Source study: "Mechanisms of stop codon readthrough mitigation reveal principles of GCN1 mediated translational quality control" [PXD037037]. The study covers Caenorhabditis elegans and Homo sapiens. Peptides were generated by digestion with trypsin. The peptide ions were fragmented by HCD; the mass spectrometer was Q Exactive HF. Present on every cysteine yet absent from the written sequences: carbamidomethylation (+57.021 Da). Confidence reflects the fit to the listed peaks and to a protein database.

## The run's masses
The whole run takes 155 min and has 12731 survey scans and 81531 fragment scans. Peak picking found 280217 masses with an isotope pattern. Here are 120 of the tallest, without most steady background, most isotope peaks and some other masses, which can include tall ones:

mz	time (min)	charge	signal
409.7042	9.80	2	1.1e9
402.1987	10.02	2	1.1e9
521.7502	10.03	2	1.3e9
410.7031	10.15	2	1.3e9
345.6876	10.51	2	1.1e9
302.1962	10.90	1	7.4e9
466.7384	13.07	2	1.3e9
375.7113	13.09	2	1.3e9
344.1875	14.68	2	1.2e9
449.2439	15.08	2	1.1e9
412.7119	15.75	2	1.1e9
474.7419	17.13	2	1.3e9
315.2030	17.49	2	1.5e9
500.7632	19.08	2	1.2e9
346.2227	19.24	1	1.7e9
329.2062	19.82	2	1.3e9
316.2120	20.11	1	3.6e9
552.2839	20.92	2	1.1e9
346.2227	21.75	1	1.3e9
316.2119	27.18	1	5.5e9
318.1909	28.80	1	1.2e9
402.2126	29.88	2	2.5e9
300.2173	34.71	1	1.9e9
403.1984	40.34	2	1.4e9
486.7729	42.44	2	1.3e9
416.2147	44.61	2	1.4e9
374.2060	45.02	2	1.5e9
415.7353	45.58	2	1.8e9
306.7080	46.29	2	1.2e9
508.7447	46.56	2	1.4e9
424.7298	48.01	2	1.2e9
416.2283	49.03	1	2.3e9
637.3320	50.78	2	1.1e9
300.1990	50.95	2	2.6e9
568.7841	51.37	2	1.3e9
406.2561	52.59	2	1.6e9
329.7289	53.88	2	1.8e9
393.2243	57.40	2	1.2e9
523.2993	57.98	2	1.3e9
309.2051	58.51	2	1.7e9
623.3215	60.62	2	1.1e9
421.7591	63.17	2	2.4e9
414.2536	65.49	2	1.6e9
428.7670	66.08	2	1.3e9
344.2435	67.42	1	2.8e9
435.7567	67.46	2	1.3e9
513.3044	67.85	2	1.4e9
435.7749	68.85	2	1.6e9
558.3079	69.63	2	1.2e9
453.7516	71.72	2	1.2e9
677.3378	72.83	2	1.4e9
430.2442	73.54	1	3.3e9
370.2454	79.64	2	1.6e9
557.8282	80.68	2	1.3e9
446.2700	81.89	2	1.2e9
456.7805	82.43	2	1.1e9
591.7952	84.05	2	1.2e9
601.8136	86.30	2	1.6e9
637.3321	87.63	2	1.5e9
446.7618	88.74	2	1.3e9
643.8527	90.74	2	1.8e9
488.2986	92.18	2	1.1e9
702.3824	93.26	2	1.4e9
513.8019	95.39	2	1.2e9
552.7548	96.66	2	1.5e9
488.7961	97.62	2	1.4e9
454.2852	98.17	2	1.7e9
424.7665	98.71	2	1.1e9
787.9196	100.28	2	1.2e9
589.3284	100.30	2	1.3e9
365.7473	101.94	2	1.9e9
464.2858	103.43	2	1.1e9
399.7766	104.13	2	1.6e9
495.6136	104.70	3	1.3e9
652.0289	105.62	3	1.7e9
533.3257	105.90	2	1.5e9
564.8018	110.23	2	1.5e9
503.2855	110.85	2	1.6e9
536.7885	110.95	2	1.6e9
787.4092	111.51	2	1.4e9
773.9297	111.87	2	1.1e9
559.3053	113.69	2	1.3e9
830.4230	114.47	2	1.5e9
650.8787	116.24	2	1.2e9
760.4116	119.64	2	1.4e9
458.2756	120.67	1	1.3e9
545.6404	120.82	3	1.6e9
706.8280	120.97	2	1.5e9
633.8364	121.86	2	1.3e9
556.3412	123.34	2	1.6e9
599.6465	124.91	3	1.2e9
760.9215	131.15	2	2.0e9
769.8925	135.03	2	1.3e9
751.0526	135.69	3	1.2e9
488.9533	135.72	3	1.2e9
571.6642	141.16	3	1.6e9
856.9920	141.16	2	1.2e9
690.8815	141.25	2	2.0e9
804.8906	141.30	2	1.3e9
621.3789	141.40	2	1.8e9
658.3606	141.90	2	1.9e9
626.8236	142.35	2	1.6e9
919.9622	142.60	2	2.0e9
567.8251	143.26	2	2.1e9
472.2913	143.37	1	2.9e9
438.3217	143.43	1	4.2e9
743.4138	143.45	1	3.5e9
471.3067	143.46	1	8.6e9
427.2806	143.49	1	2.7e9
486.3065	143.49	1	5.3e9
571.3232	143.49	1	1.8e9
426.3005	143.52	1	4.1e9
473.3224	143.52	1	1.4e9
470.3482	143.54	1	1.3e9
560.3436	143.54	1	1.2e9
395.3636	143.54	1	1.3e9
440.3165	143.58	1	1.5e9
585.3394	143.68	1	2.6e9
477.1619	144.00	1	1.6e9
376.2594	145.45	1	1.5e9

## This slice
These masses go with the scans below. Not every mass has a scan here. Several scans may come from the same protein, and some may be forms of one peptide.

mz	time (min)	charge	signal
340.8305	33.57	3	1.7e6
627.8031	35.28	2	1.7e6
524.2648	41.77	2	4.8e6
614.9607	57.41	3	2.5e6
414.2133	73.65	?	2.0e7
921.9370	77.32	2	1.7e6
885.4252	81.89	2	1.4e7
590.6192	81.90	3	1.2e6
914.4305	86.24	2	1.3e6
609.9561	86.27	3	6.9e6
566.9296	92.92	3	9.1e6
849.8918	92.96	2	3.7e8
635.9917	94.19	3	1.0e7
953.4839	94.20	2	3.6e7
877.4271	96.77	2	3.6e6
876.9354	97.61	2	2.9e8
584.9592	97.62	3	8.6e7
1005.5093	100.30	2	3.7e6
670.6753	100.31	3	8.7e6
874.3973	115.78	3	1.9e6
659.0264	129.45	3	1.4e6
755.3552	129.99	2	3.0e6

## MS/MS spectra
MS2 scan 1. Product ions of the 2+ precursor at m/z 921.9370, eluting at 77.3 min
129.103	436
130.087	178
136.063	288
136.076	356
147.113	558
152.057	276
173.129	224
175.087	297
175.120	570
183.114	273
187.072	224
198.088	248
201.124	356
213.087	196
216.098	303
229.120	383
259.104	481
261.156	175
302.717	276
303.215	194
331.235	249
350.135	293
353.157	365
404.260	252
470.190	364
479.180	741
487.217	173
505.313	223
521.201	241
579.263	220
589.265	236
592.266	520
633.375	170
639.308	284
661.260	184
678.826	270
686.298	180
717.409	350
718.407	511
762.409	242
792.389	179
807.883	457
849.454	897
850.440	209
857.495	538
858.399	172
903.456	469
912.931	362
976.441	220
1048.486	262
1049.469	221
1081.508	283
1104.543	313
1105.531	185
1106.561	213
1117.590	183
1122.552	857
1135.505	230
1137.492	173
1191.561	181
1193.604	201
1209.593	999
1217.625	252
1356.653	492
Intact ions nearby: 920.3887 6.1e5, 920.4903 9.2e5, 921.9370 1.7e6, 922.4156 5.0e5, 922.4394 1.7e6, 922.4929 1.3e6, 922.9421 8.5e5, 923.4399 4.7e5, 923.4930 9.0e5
Peak assignments:
y1 +K: 147.113
y2 +R: 303.215
y3 +T: 404.260
y4 +T: 505.313
y5 +Q: 633.375
y6 +E: 762.409
y7 +S: 849.454
y9 +W(+15.99)A: 1122.552
y10 +S: 1209.593
y11 +F: 1356.653
y11^2: 678.826
y14^2 +SGN: 807.883
b2 +LD: 229.120
b5 +SGN: 487.217
y1-H2O: 129.103
y1-NH3: 130.087
y8-NH3: 903.456
y9-H2O: 1104.543
y9-NH3: 1105.531
y10-H2O: 1191.561
b5-NH3: 470.190
a2: 201.124
precursor-H2O^2: 912.931
internal SGN: 259.104
Proposed peptide: LDSGNFSW(+15.99)ASEQTTRK
Certainty: likely

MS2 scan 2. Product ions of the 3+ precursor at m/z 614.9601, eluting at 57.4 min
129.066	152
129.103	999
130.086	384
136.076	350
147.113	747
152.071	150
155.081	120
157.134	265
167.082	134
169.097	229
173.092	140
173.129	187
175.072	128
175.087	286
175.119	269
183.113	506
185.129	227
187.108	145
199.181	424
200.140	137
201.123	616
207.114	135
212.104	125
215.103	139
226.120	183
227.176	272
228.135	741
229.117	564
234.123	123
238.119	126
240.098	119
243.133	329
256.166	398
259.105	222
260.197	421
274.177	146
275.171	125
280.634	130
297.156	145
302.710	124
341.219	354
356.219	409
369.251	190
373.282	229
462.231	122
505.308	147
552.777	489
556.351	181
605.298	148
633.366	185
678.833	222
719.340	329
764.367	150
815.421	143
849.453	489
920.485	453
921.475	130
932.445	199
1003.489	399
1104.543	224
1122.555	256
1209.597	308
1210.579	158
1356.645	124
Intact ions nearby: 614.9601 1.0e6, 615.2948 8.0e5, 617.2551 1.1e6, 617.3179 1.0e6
Peak assignments:
y1 +K: 147.113
y4 +TTR: 505.308
y5 +Q: 633.366
y7 +SE: 849.453
y8 +A: 920.485
y9 +W(+15.99): 1122.555
y10 +S: 1209.597
y10^2: 605.298
y11 +F: 1356.645
y11^2: 678.833
y13^2 +GN: 764.367
b2 +LD: 229.117
y1-H2O: 129.103
y1-NH3: 130.086
y9-H2O: 1104.543
y9-H2O^2: 552.777
a2: 201.123
internal SGN: 259.105
Proposed peptide: LDSGNFSW(+15.99)ASEQTTRK
Certainty: very likely

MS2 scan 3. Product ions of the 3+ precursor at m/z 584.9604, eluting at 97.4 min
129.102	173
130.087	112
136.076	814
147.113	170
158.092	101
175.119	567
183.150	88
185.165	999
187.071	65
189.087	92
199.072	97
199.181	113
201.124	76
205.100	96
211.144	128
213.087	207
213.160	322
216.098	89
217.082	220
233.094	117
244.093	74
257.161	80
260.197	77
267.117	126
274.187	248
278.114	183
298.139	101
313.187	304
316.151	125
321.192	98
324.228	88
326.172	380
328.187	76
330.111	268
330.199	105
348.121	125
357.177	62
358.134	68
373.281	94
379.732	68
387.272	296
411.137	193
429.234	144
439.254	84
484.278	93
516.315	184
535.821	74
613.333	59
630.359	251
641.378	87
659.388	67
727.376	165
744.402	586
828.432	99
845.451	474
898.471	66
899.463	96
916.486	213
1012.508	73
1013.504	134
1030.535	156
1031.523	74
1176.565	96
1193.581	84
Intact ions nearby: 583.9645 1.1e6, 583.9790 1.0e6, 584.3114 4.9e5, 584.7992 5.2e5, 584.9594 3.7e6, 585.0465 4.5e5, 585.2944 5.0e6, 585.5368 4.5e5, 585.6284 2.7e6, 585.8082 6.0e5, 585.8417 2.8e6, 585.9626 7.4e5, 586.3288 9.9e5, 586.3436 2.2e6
Peak assignments:
y1 +R: 175.119
y2 +V: 274.187
y3 +L: 387.272
y4 +E: 516.315
y5 +N: 630.359
y6 +N: 744.402
y7 +T: 845.451
y8 +A: 916.486
y9 +N: 1030.535
b2 +IV: 213.160
b3 +D: 328.187
b4 +T: 429.234
y1-NH3: 158.092
y2-NH3: 257.161
y5-NH3: 613.333
y6-NH3: 727.376
y8-H2O: 898.471
y8-NH3: 899.463
y9-NH3: 1013.504
y10-NH3: 1176.565
a2: 185.165
internal DT-CO: 189.087
internal DT-H2O: 199.072
internal TM-CO: 205.100
internal TN: 216.098
internal DT: 217.082
internal TM: 233.094
internal NE: 244.093
internal YN: 278.114
internal VDT-H2O: 298.139
internal VDT: 316.151
internal DTM-H2O: 330.111
internal DTM: 348.121
internal NEL: 357.177
internal NNE: 358.134
immonium Y: 136.076
Proposed peptide: IVDTMYNATNNELVR
Certainty: near certain

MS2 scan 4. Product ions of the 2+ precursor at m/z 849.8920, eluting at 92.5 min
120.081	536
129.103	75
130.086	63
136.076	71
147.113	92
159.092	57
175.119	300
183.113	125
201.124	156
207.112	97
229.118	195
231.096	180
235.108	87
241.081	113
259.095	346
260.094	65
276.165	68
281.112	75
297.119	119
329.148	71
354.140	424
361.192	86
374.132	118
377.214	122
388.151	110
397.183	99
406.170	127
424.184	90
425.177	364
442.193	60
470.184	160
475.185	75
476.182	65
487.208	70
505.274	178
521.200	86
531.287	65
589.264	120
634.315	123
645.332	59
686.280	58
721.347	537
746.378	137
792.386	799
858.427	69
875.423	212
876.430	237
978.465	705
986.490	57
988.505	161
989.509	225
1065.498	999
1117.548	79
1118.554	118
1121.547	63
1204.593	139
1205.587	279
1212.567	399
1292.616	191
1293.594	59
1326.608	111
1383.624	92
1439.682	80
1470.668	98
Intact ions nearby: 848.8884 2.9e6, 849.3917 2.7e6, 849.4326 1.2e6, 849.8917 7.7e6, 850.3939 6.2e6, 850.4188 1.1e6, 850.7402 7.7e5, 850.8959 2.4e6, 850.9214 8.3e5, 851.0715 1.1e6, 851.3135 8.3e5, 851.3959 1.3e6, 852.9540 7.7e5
Compared with scan 2, this peptide measures about 144.09 Da lighter. Shared peaks include that scan's b2. Shifted by that mass: that scan's y9 to 978.465 (y8 here), y10 to 1065.498 (y9 here), y11 to 1212.567 (y10 here).
Peak assignments:
y1 +R: 175.119
y2 +T: 276.165
y3 +T: 377.214
y4 +Q: 505.274
y5 +E: 634.315
y6 +S: 721.347
y7 +A: 792.386
y8 +W: 978.465
y9 +S: 1065.498
y10 +F: 1212.567
y11 +N: 1326.608
y12 +G: 1383.624
y13 +S: 1470.668
b2 +LD: 229.118
b5-NH3: 470.184
a2: 201.124
internal FS-CO: 207.112
internal FS: 235.108
internal DSGN: 374.132
internal SGNF: 406.170
immonium F: 120.081
immonium W: 159.092
Proposed peptide: LDSGNFSWASEQTTR
Certainty: near certain
Further peaks fit a co-eluting peptide: EEFSSEIETNGLGER, charge 2, m/z 848.89; its peaks: y5 531.287, y6 645.332, y7 746.378, y8 875.423, y9 988.505, y10 1117.548

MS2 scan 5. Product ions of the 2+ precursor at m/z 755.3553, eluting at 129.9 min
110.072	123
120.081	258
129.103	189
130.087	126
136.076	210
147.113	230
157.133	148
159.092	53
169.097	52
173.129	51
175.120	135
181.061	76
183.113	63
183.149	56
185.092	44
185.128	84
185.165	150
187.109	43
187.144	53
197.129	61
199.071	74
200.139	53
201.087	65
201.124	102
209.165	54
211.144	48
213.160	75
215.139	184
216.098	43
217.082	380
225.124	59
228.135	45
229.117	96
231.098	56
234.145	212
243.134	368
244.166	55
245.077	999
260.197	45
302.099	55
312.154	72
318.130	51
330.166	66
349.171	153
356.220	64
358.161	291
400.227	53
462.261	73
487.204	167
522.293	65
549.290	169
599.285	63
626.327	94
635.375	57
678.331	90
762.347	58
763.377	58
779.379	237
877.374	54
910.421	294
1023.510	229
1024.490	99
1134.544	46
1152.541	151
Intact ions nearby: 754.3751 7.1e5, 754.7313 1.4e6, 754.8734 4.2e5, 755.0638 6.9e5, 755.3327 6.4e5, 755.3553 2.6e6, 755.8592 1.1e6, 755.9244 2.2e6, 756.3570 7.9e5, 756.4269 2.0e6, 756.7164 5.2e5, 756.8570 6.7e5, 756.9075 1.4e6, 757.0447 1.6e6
Peak assignments:
y1 +K: 147.113
y2 +S: 234.145
y3 +D: 349.171
y4 +L: 462.261
y5 +S: 549.290
y6 +E: 678.331
y7 +T: 779.379
y8 +M: 910.421
y9 +L: 1023.510
y10 +E: 1152.541
b2 +DE: 245.077
b3 +L: 358.161
b4 +E: 487.204
y1-H2O: 129.103
y1-NH3: 130.087
y7-NH3: 762.347
y10-H2O: 1134.544
a2: 217.082
a3: 330.166
internal SL-CO: 173.129
internal SL-H2O: 183.113
internal SL: 201.124
internal EL-CO: 215.139
internal EL-H2O: 225.124
internal LD: 229.117
internal TE: 231.098
internal EL: 243.134
internal TES: 318.130
internal LEL: 356.220
Proposed peptide: DELELMTESLDSK
Certainty: near certain

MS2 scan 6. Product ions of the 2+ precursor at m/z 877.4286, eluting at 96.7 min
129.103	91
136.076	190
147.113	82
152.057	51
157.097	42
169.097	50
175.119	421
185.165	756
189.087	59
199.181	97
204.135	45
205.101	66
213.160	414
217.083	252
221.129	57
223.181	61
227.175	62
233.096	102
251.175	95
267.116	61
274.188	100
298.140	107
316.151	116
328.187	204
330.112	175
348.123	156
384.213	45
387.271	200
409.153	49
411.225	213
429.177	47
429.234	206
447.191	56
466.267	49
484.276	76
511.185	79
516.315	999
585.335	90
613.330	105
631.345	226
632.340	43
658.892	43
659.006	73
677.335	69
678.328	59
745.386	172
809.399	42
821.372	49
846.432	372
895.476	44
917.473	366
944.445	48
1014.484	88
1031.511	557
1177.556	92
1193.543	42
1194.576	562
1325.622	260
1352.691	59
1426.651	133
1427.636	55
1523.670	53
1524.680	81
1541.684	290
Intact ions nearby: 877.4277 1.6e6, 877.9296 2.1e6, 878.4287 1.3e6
Compared with scan 3, the neutral mass is about 0.98 Da heavier. Shared peaks include that scan's b2, b3, b4, y1, y2, y3 and y4. Shifted by that mass: that scan's y5 to 631.345, y6 to 745.386, y7 to 846.432, y8 to 917.473, y9 to 1031.511.
Peak assignments:
y1 +R: 175.119
y2 +V: 274.188
y3 +L: 387.271
y4 +E: 516.315
y5 +N(+0.98): 631.345
y6 +N: 745.386
y7 +T: 846.432
y8 +A: 917.473
y9 +N: 1031.511
y10 +Y: 1194.576
y11 +M: 1325.622
y12 +T: 1426.651
y13 +D: 1541.684
b2 +IV: 213.160
b3 +D: 328.187
b4 +T: 429.234
y5-H2O: 613.330
y9-NH3: 1014.484
y10-NH3: 1177.556
y13-H2O: 1523.670
y13-NH3: 1524.680
b4-H2O: 411.225
a2: 185.165
internal DT-CO: 189.087
internal TM-CO: 205.101
internal DT: 217.083
internal TM: 233.096
internal VDT-H2O: 298.140
internal VDT: 316.151
internal DTM-H2O: 330.112
internal DTM: 348.123
internal MYN: 409.153
internal VDTM: 447.191
internal DTMY: 511.185
immonium Y: 136.076
Proposed peptide: IVDTMYNATNN(+0.98)ELVR
Certainty: near certain

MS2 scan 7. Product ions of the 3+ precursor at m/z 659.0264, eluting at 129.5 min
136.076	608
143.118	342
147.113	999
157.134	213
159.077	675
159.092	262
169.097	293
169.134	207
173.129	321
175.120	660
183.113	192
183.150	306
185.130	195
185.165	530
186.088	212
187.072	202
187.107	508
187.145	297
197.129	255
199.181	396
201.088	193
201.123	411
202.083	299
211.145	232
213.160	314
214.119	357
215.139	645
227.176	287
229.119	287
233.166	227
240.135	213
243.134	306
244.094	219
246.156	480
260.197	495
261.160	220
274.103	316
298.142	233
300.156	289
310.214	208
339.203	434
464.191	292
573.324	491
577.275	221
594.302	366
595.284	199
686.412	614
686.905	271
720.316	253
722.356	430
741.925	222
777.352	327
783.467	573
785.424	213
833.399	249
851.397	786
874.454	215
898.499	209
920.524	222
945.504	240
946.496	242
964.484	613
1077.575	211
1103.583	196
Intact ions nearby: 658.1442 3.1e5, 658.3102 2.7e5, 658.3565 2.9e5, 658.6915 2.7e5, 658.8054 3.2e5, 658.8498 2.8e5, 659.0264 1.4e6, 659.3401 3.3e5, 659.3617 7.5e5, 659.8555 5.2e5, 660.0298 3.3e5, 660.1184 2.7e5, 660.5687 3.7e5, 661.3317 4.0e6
Peak assignments:
y1 +R: 175.120
y5: 594.302
y6 +Q: 722.356
y7 +E: 851.397
y8 +I: 964.484
y9 +L: 1077.575
b8: 785.424
b9 +L: 898.499
y5-NH3: 577.275
y7-H2O: 833.399
b2-NH3: 240.135
Proposed peptide: QKTAAVDALLIEQFNTGR
Certainty: very likely

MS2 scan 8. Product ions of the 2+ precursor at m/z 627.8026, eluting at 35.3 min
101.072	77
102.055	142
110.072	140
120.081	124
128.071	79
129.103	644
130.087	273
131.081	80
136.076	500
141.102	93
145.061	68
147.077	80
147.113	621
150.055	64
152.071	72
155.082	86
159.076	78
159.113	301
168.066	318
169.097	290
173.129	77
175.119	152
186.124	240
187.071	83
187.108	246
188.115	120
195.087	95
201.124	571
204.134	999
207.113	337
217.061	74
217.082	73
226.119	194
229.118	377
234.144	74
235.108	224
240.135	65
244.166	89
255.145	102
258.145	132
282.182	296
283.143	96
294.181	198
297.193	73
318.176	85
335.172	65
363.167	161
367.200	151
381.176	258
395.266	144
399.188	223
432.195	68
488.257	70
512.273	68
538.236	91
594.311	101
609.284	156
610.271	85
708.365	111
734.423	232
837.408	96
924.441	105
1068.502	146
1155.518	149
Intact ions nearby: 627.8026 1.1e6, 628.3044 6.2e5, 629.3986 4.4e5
Peak assignments:
y1 +K: 147.113
y2 +F: 294.181
y6: 708.365
y7 +E: 837.408
y8 +S: 924.441
y10 +GS: 1068.502
y11 +S: 1155.518
b2 +VS: 187.108
y1-H2O: 129.103
y1-NH3: 130.087
b2-H2O: 169.097
b3-H2O: 226.119
a2: 159.113
immonium E: 102.055
immonium F: 120.081
Proposed peptide: VSGSSENSNVFK
Certainty: near certain

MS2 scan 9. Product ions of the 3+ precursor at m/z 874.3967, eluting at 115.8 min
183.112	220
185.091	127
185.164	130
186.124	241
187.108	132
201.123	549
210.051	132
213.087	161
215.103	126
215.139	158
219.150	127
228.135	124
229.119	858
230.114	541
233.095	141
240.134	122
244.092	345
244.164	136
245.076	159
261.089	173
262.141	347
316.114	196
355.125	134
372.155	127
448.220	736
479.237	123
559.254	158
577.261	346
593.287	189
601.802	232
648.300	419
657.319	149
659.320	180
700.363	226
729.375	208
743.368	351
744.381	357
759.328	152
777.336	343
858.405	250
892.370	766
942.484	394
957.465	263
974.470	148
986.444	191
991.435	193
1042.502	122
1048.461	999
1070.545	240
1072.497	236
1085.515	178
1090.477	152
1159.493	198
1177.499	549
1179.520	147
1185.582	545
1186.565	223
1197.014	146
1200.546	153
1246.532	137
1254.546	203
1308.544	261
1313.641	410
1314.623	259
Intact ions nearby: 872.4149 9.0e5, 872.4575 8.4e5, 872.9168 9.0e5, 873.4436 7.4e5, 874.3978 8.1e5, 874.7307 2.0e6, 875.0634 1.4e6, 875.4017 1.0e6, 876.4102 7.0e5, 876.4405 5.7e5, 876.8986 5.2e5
Peak assignments:
y2 +DK: 262.141
y3 +W: 448.220
y4 +E: 577.261
y5 +A: 648.300
y6 +E: 777.336
y7 +D: 892.370
y8 +V: 991.435
y9 +G: 1048.461
y10 +E: 1177.499
y11 +M: 1308.544
y21^2: 1254.546
b2 +ID: 229.119
b6: 700.363
b8 +LE: 942.484
b9 +Q: 1070.545
b10 +D: 1185.582
b10^2: 593.287
b11 +Q: 1313.641
b11^2: 657.319
y4-H2O: 559.254
y6-H2O: 759.328
y10-H2O: 1159.493
a2: 201.123
internal DV-CO: 187.108
internal DV: 215.103
internal ME-CO: 233.095
internal QD: 244.092
internal DE: 245.076
internal ME: 261.089
internal DEA: 316.114
internal QDQ: 372.155
Proposed peptide: IDVDTRLEQDQMEGVDEAEWDK
Certainty: near certain

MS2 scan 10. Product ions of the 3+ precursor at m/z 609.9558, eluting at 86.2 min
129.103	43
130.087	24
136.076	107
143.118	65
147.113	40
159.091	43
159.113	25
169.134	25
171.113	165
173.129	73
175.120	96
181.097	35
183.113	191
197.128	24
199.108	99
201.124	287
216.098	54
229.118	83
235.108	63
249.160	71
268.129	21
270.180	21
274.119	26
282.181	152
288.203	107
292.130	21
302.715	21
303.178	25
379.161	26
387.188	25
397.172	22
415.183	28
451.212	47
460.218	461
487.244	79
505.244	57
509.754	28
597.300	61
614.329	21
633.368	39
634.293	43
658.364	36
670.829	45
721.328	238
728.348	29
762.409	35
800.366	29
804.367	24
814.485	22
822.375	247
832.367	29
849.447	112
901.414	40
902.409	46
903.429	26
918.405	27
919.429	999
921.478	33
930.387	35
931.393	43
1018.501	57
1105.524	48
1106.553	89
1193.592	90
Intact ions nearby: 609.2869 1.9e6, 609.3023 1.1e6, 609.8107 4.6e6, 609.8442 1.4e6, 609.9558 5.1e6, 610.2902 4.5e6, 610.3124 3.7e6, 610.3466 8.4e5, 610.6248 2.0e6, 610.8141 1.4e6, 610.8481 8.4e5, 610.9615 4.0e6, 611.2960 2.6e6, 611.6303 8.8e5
Against scan 2, the neutral mass is about 15.01 Da lighter. Recurring here: scan 2's b2, y1, y5 and y7.
Peak assignments:
y1 +K: 147.113
y5: 633.368
y6 +E: 762.409
y7 +S: 849.447
y9 +WA: 1106.553
y10 +S: 1193.592
y10^2: 597.300
y11^2 +F: 670.829
y12^2 +N(+0.98): 728.348
y14^2 +SG: 800.366
b2 +LD: 229.118
y1-H2O: 129.103
y1-NH3: 130.087
b15-H2O^2: 832.367
a2: 201.124
immonium W: 159.091
Proposed peptide: LDSGN(+0.98)FSWASEQTTRK
Certainty: near certain

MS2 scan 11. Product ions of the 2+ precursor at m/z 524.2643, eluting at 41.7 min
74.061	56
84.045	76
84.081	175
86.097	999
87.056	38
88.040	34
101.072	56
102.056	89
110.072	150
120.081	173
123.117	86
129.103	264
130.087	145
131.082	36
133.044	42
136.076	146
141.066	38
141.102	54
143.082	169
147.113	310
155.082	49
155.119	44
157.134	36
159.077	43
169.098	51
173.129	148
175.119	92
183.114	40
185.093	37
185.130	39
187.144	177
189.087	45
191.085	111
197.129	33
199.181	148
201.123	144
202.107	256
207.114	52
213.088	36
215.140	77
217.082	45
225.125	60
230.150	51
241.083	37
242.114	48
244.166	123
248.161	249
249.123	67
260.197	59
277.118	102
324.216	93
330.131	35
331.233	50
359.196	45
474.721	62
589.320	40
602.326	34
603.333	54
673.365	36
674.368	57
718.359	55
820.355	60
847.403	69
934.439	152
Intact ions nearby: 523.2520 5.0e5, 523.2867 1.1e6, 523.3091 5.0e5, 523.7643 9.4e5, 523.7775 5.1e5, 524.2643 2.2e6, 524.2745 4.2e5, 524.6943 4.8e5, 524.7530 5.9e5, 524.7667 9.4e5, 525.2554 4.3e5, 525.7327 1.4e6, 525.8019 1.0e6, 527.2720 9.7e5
Peak assignments:
y1 +K: 147.113
y2 +L: 260.197
y3 +A: 331.233
y5 +EE: 589.320
y6 +E: 718.359
y7 +E: 847.403
y8 +S: 934.439
b2 +LS: 201.123
y1-H2O: 129.103
y1-NH3: 130.087
b2-H2O: 183.114
a2: 173.129
internal EEA: 330.131
immonium E-H2O: 84.045
immonium K-NH3: 84.081
immonium L/I: 86.097
immonium E: 102.056
Proposed peptide: LSEEEEALK
Certainty: near certain

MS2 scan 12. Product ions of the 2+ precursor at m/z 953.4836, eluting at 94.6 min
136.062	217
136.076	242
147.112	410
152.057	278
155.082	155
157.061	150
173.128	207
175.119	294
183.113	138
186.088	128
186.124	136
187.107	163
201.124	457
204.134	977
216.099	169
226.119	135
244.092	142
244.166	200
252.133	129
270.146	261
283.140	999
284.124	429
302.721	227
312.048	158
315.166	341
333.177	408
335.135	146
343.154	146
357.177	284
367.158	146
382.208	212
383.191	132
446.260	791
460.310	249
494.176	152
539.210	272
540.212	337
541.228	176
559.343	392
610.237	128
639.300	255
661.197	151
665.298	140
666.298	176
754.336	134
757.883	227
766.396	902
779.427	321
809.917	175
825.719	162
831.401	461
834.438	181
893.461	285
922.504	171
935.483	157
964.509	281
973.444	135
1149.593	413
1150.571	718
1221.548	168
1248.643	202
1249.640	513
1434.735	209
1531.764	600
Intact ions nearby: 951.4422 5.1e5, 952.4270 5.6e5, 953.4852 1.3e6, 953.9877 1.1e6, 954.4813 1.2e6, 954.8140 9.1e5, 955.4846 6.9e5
Peak assignments:
y1 +K: 147.112
y2 +G: 204.134
y3 +E: 333.177
y4 +L: 446.260
y5 +I: 559.343
y7 +GY: 779.427
y8 +N: 893.461
y9 +A: 964.509
y11 +GQ(+0.98): 1150.571
y12 +V: 1249.640
y14 +GQ: 1434.735
y15 +P: 1531.764
y15^2: 766.396
b2 +IS: 201.124
y2-H2O: 186.124
y2-NH3: 187.107
y3-H2O: 315.166
y15-NH3^2: 757.883
b2-H2O: 183.113
b3-H2O: 270.146
b4-H2O: 357.177
b7-H2O: 639.300
a2: 173.128
internal PG: 155.082
internal GQ: 186.088
internal PGQ: 283.140
internal NGY: 335.135
internal PGQV: 382.208
immonium Y: 136.076
Proposed peptide: ISSSPGQVGQ(+0.98)ANGYILEGK
Certainty: very likely

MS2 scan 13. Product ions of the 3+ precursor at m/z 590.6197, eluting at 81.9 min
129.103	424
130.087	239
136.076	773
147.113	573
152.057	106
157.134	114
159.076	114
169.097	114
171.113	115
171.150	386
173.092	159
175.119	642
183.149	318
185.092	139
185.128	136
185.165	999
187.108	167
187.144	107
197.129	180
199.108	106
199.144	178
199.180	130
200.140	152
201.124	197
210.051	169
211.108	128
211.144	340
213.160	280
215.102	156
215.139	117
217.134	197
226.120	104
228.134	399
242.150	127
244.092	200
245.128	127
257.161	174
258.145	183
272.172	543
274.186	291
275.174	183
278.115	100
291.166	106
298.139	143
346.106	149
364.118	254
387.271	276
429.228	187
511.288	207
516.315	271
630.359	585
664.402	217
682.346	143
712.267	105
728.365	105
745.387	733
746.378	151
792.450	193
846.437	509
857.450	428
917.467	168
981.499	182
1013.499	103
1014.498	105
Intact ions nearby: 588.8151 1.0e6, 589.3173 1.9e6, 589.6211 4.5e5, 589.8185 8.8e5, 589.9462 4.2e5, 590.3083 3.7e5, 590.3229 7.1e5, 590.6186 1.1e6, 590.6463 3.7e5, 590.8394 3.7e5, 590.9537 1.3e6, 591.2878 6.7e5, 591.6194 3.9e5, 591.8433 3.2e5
Compared with scan 6, the neutral mass is about 15.99 Da heavier. Shared peaks include scan 6's b4, y1, y2, y3, y4, y6, y7 and y8.
Peak assignments:
y1 +R: 175.119
y2 +V: 274.186
y3 +L: 387.271
y4 +E: 516.315
y5 +N: 630.359
y6 +N(+0.98): 745.387
y7 +T: 846.437
y8 +A: 917.467
b2 +IV: 213.160
b4 +DT: 429.228
y2-NH3: 257.161
y6-NH3: 728.365
y9-H2O: 1013.499
y9-NH3: 1014.498
a2: 185.165
internal DTM(+15.99)-H2O: 346.106
internal DTM(+15.99): 364.118
immonium Y: 136.076
Proposed peptide: IVDTM(+15.99)YNATN(+0.98)NELVR
Certainty: near certain

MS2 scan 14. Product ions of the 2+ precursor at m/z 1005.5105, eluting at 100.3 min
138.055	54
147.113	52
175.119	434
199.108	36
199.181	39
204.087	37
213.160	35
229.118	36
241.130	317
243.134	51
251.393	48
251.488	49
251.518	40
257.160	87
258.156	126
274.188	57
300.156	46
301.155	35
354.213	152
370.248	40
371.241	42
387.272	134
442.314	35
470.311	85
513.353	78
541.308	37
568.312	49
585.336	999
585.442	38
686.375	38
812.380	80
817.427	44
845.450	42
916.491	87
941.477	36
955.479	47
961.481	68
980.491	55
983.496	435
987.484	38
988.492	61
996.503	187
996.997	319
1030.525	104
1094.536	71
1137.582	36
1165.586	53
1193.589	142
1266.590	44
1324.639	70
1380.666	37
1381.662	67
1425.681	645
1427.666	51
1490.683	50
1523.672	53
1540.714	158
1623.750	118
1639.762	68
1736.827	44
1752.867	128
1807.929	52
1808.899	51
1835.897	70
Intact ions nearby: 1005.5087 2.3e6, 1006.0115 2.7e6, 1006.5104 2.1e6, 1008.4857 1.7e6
Against scan 3, the neutral mass is about 257.15 Da heavier. The peaks in common include scan 3's y1, y2, y3, y7, y8 and y9. Shifted by that mass: scan 3's b2 to 470.311 (b4 here), b3 to 585.336 (b5 here), b4 to 686.375 (b6 here).
Peak assignments:
y1 +R: 175.119
y2 +V: 274.188
y3 +L: 387.272
y7: 845.450
y8 +A: 916.491
y9 +N: 1030.525
y10 +Y: 1193.589
y11 +M: 1324.639
y12 +T: 1425.681
y13 +D: 1540.714
y14 +V: 1639.762
y15 +I: 1752.867
b2 +TR: 258.156
b3 +I: 371.241
b4 +V: 470.311
b5 +D: 585.336
b6 +T: 686.375
b7 +M: 817.427
b8 +Y: 980.491
b9 +N: 1094.536
b10 +A: 1165.586
b12 +TN: 1380.666
b14 +NE: 1623.750
b14^2: 812.380
b15 +L: 1736.827
b16 +V: 1835.897
y2-NH3: 257.160
y3-NH3: 370.248
y13-NH3: 1523.672
b2-NH3: 241.130
b3-NH3: 354.213
b5-NH3: 568.312
a4: 442.314
a10: 1137.582
precursor-H2O^2: 996.503
precursor-NH3^2: 996.997
internal IV: 213.160
internal EL: 243.134
Proposed peptide: TRIVDTMYNATNNELVR
Certainty: near certain

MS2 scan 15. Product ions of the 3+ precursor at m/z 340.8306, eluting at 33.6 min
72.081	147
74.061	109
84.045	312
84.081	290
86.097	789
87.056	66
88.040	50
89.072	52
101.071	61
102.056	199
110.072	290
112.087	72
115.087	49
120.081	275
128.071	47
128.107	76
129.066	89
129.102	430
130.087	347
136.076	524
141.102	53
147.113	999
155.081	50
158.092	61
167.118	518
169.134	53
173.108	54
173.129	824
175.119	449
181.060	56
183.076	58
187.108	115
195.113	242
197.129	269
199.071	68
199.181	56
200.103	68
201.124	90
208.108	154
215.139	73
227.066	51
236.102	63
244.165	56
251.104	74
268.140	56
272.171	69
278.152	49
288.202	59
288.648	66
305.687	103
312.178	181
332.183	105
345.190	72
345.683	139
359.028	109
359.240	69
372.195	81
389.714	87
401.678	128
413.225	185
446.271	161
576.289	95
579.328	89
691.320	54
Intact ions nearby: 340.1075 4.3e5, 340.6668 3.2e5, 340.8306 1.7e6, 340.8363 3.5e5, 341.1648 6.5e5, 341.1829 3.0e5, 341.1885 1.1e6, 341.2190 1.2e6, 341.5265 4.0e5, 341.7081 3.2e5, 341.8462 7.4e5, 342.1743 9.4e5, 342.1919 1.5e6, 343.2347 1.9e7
Peak assignments:
y1 +R: 175.119
y2 +H: 312.178
y3 +T: 413.225
y4 +Y: 576.289
y4^2: 288.648
y5 +D: 691.320
b2 +SI: 201.124
y1-NH3: 158.092
y6-H2O^2: 401.678
a2: 173.129
immonium T: 74.061
immonium E-H2O: 84.045
immonium L/I: 86.097
immonium D: 88.040
immonium E: 102.056
immonium H: 110.072
immonium R-NH3: 112.087
immonium Y: 136.076
Proposed peptide: SIEDYTHR
Certainty: near certain

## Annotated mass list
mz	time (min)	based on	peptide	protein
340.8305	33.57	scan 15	SIEDYTHR	ddx-23
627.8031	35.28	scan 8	VSGSSENSNVFK	C13B4.1
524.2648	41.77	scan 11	LSEEEEALK	nol-14
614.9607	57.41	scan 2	LDSGNFSW(+15.99)ASEQTTRK	rps-8
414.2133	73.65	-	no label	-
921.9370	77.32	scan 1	LDSGNFSW(+15.99)ASEQTTRK (uncertain)	rps-8, if the peptide is right
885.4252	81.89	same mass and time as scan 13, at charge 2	IVDTM(+15.99)YNATN(+0.98)NELVR	rps-8
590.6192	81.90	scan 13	IVDTM(+15.99)YNATN(+0.98)NELVR	rps-8
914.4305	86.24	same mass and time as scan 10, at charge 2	LDSGN(+0.98)FSWASEQTTRK	rps-8
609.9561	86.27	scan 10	LDSGN(+0.98)FSWASEQTTRK	rps-8
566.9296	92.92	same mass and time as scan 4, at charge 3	LDSGNFSWASEQTTR	rps-8
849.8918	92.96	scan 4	LDSGNFSWASEQTTR	rps-8
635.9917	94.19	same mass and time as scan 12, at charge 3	ISSSPGQVGQ(+0.98)ANGYILEGK	rps-8
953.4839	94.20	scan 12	ISSSPGQVGQ(+0.98)ANGYILEGK	rps-8
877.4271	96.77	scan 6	IVDTMYNATNN(+0.98)ELVR	rps-8
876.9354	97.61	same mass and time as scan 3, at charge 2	IVDTMYNATNNELVR	rps-8
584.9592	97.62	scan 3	IVDTMYNATNNELVR	rps-8
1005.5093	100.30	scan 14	TRIVDTMYNATNNELVR	rps-8
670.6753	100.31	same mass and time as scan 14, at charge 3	TRIVDTMYNATNNELVR	rps-8
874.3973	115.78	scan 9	IDVDTRLEQDQMEGVDEAEWDK	pod-1
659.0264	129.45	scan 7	QKTAAVDALLIEQFNTGR	rps-8
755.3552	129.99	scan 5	DELELMTESLDSK	nol-14

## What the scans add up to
- Scans 2, 3, 4, 6, 7, 10, 12, 13 and 14: 6 peptides of Small ribosomal subunit protein eS8 (rps-8, P48156). These scans cover residues 60-92, 153-170 and 175-193 of its 208 residues. Scan 1 may belong here too.
- Scans 5 and 11: 2 peptides of Nucleolar protein 14 (nol-14, Q9N3Q9). These scans cover residues 194-206 and 253-261 of its 829 residues.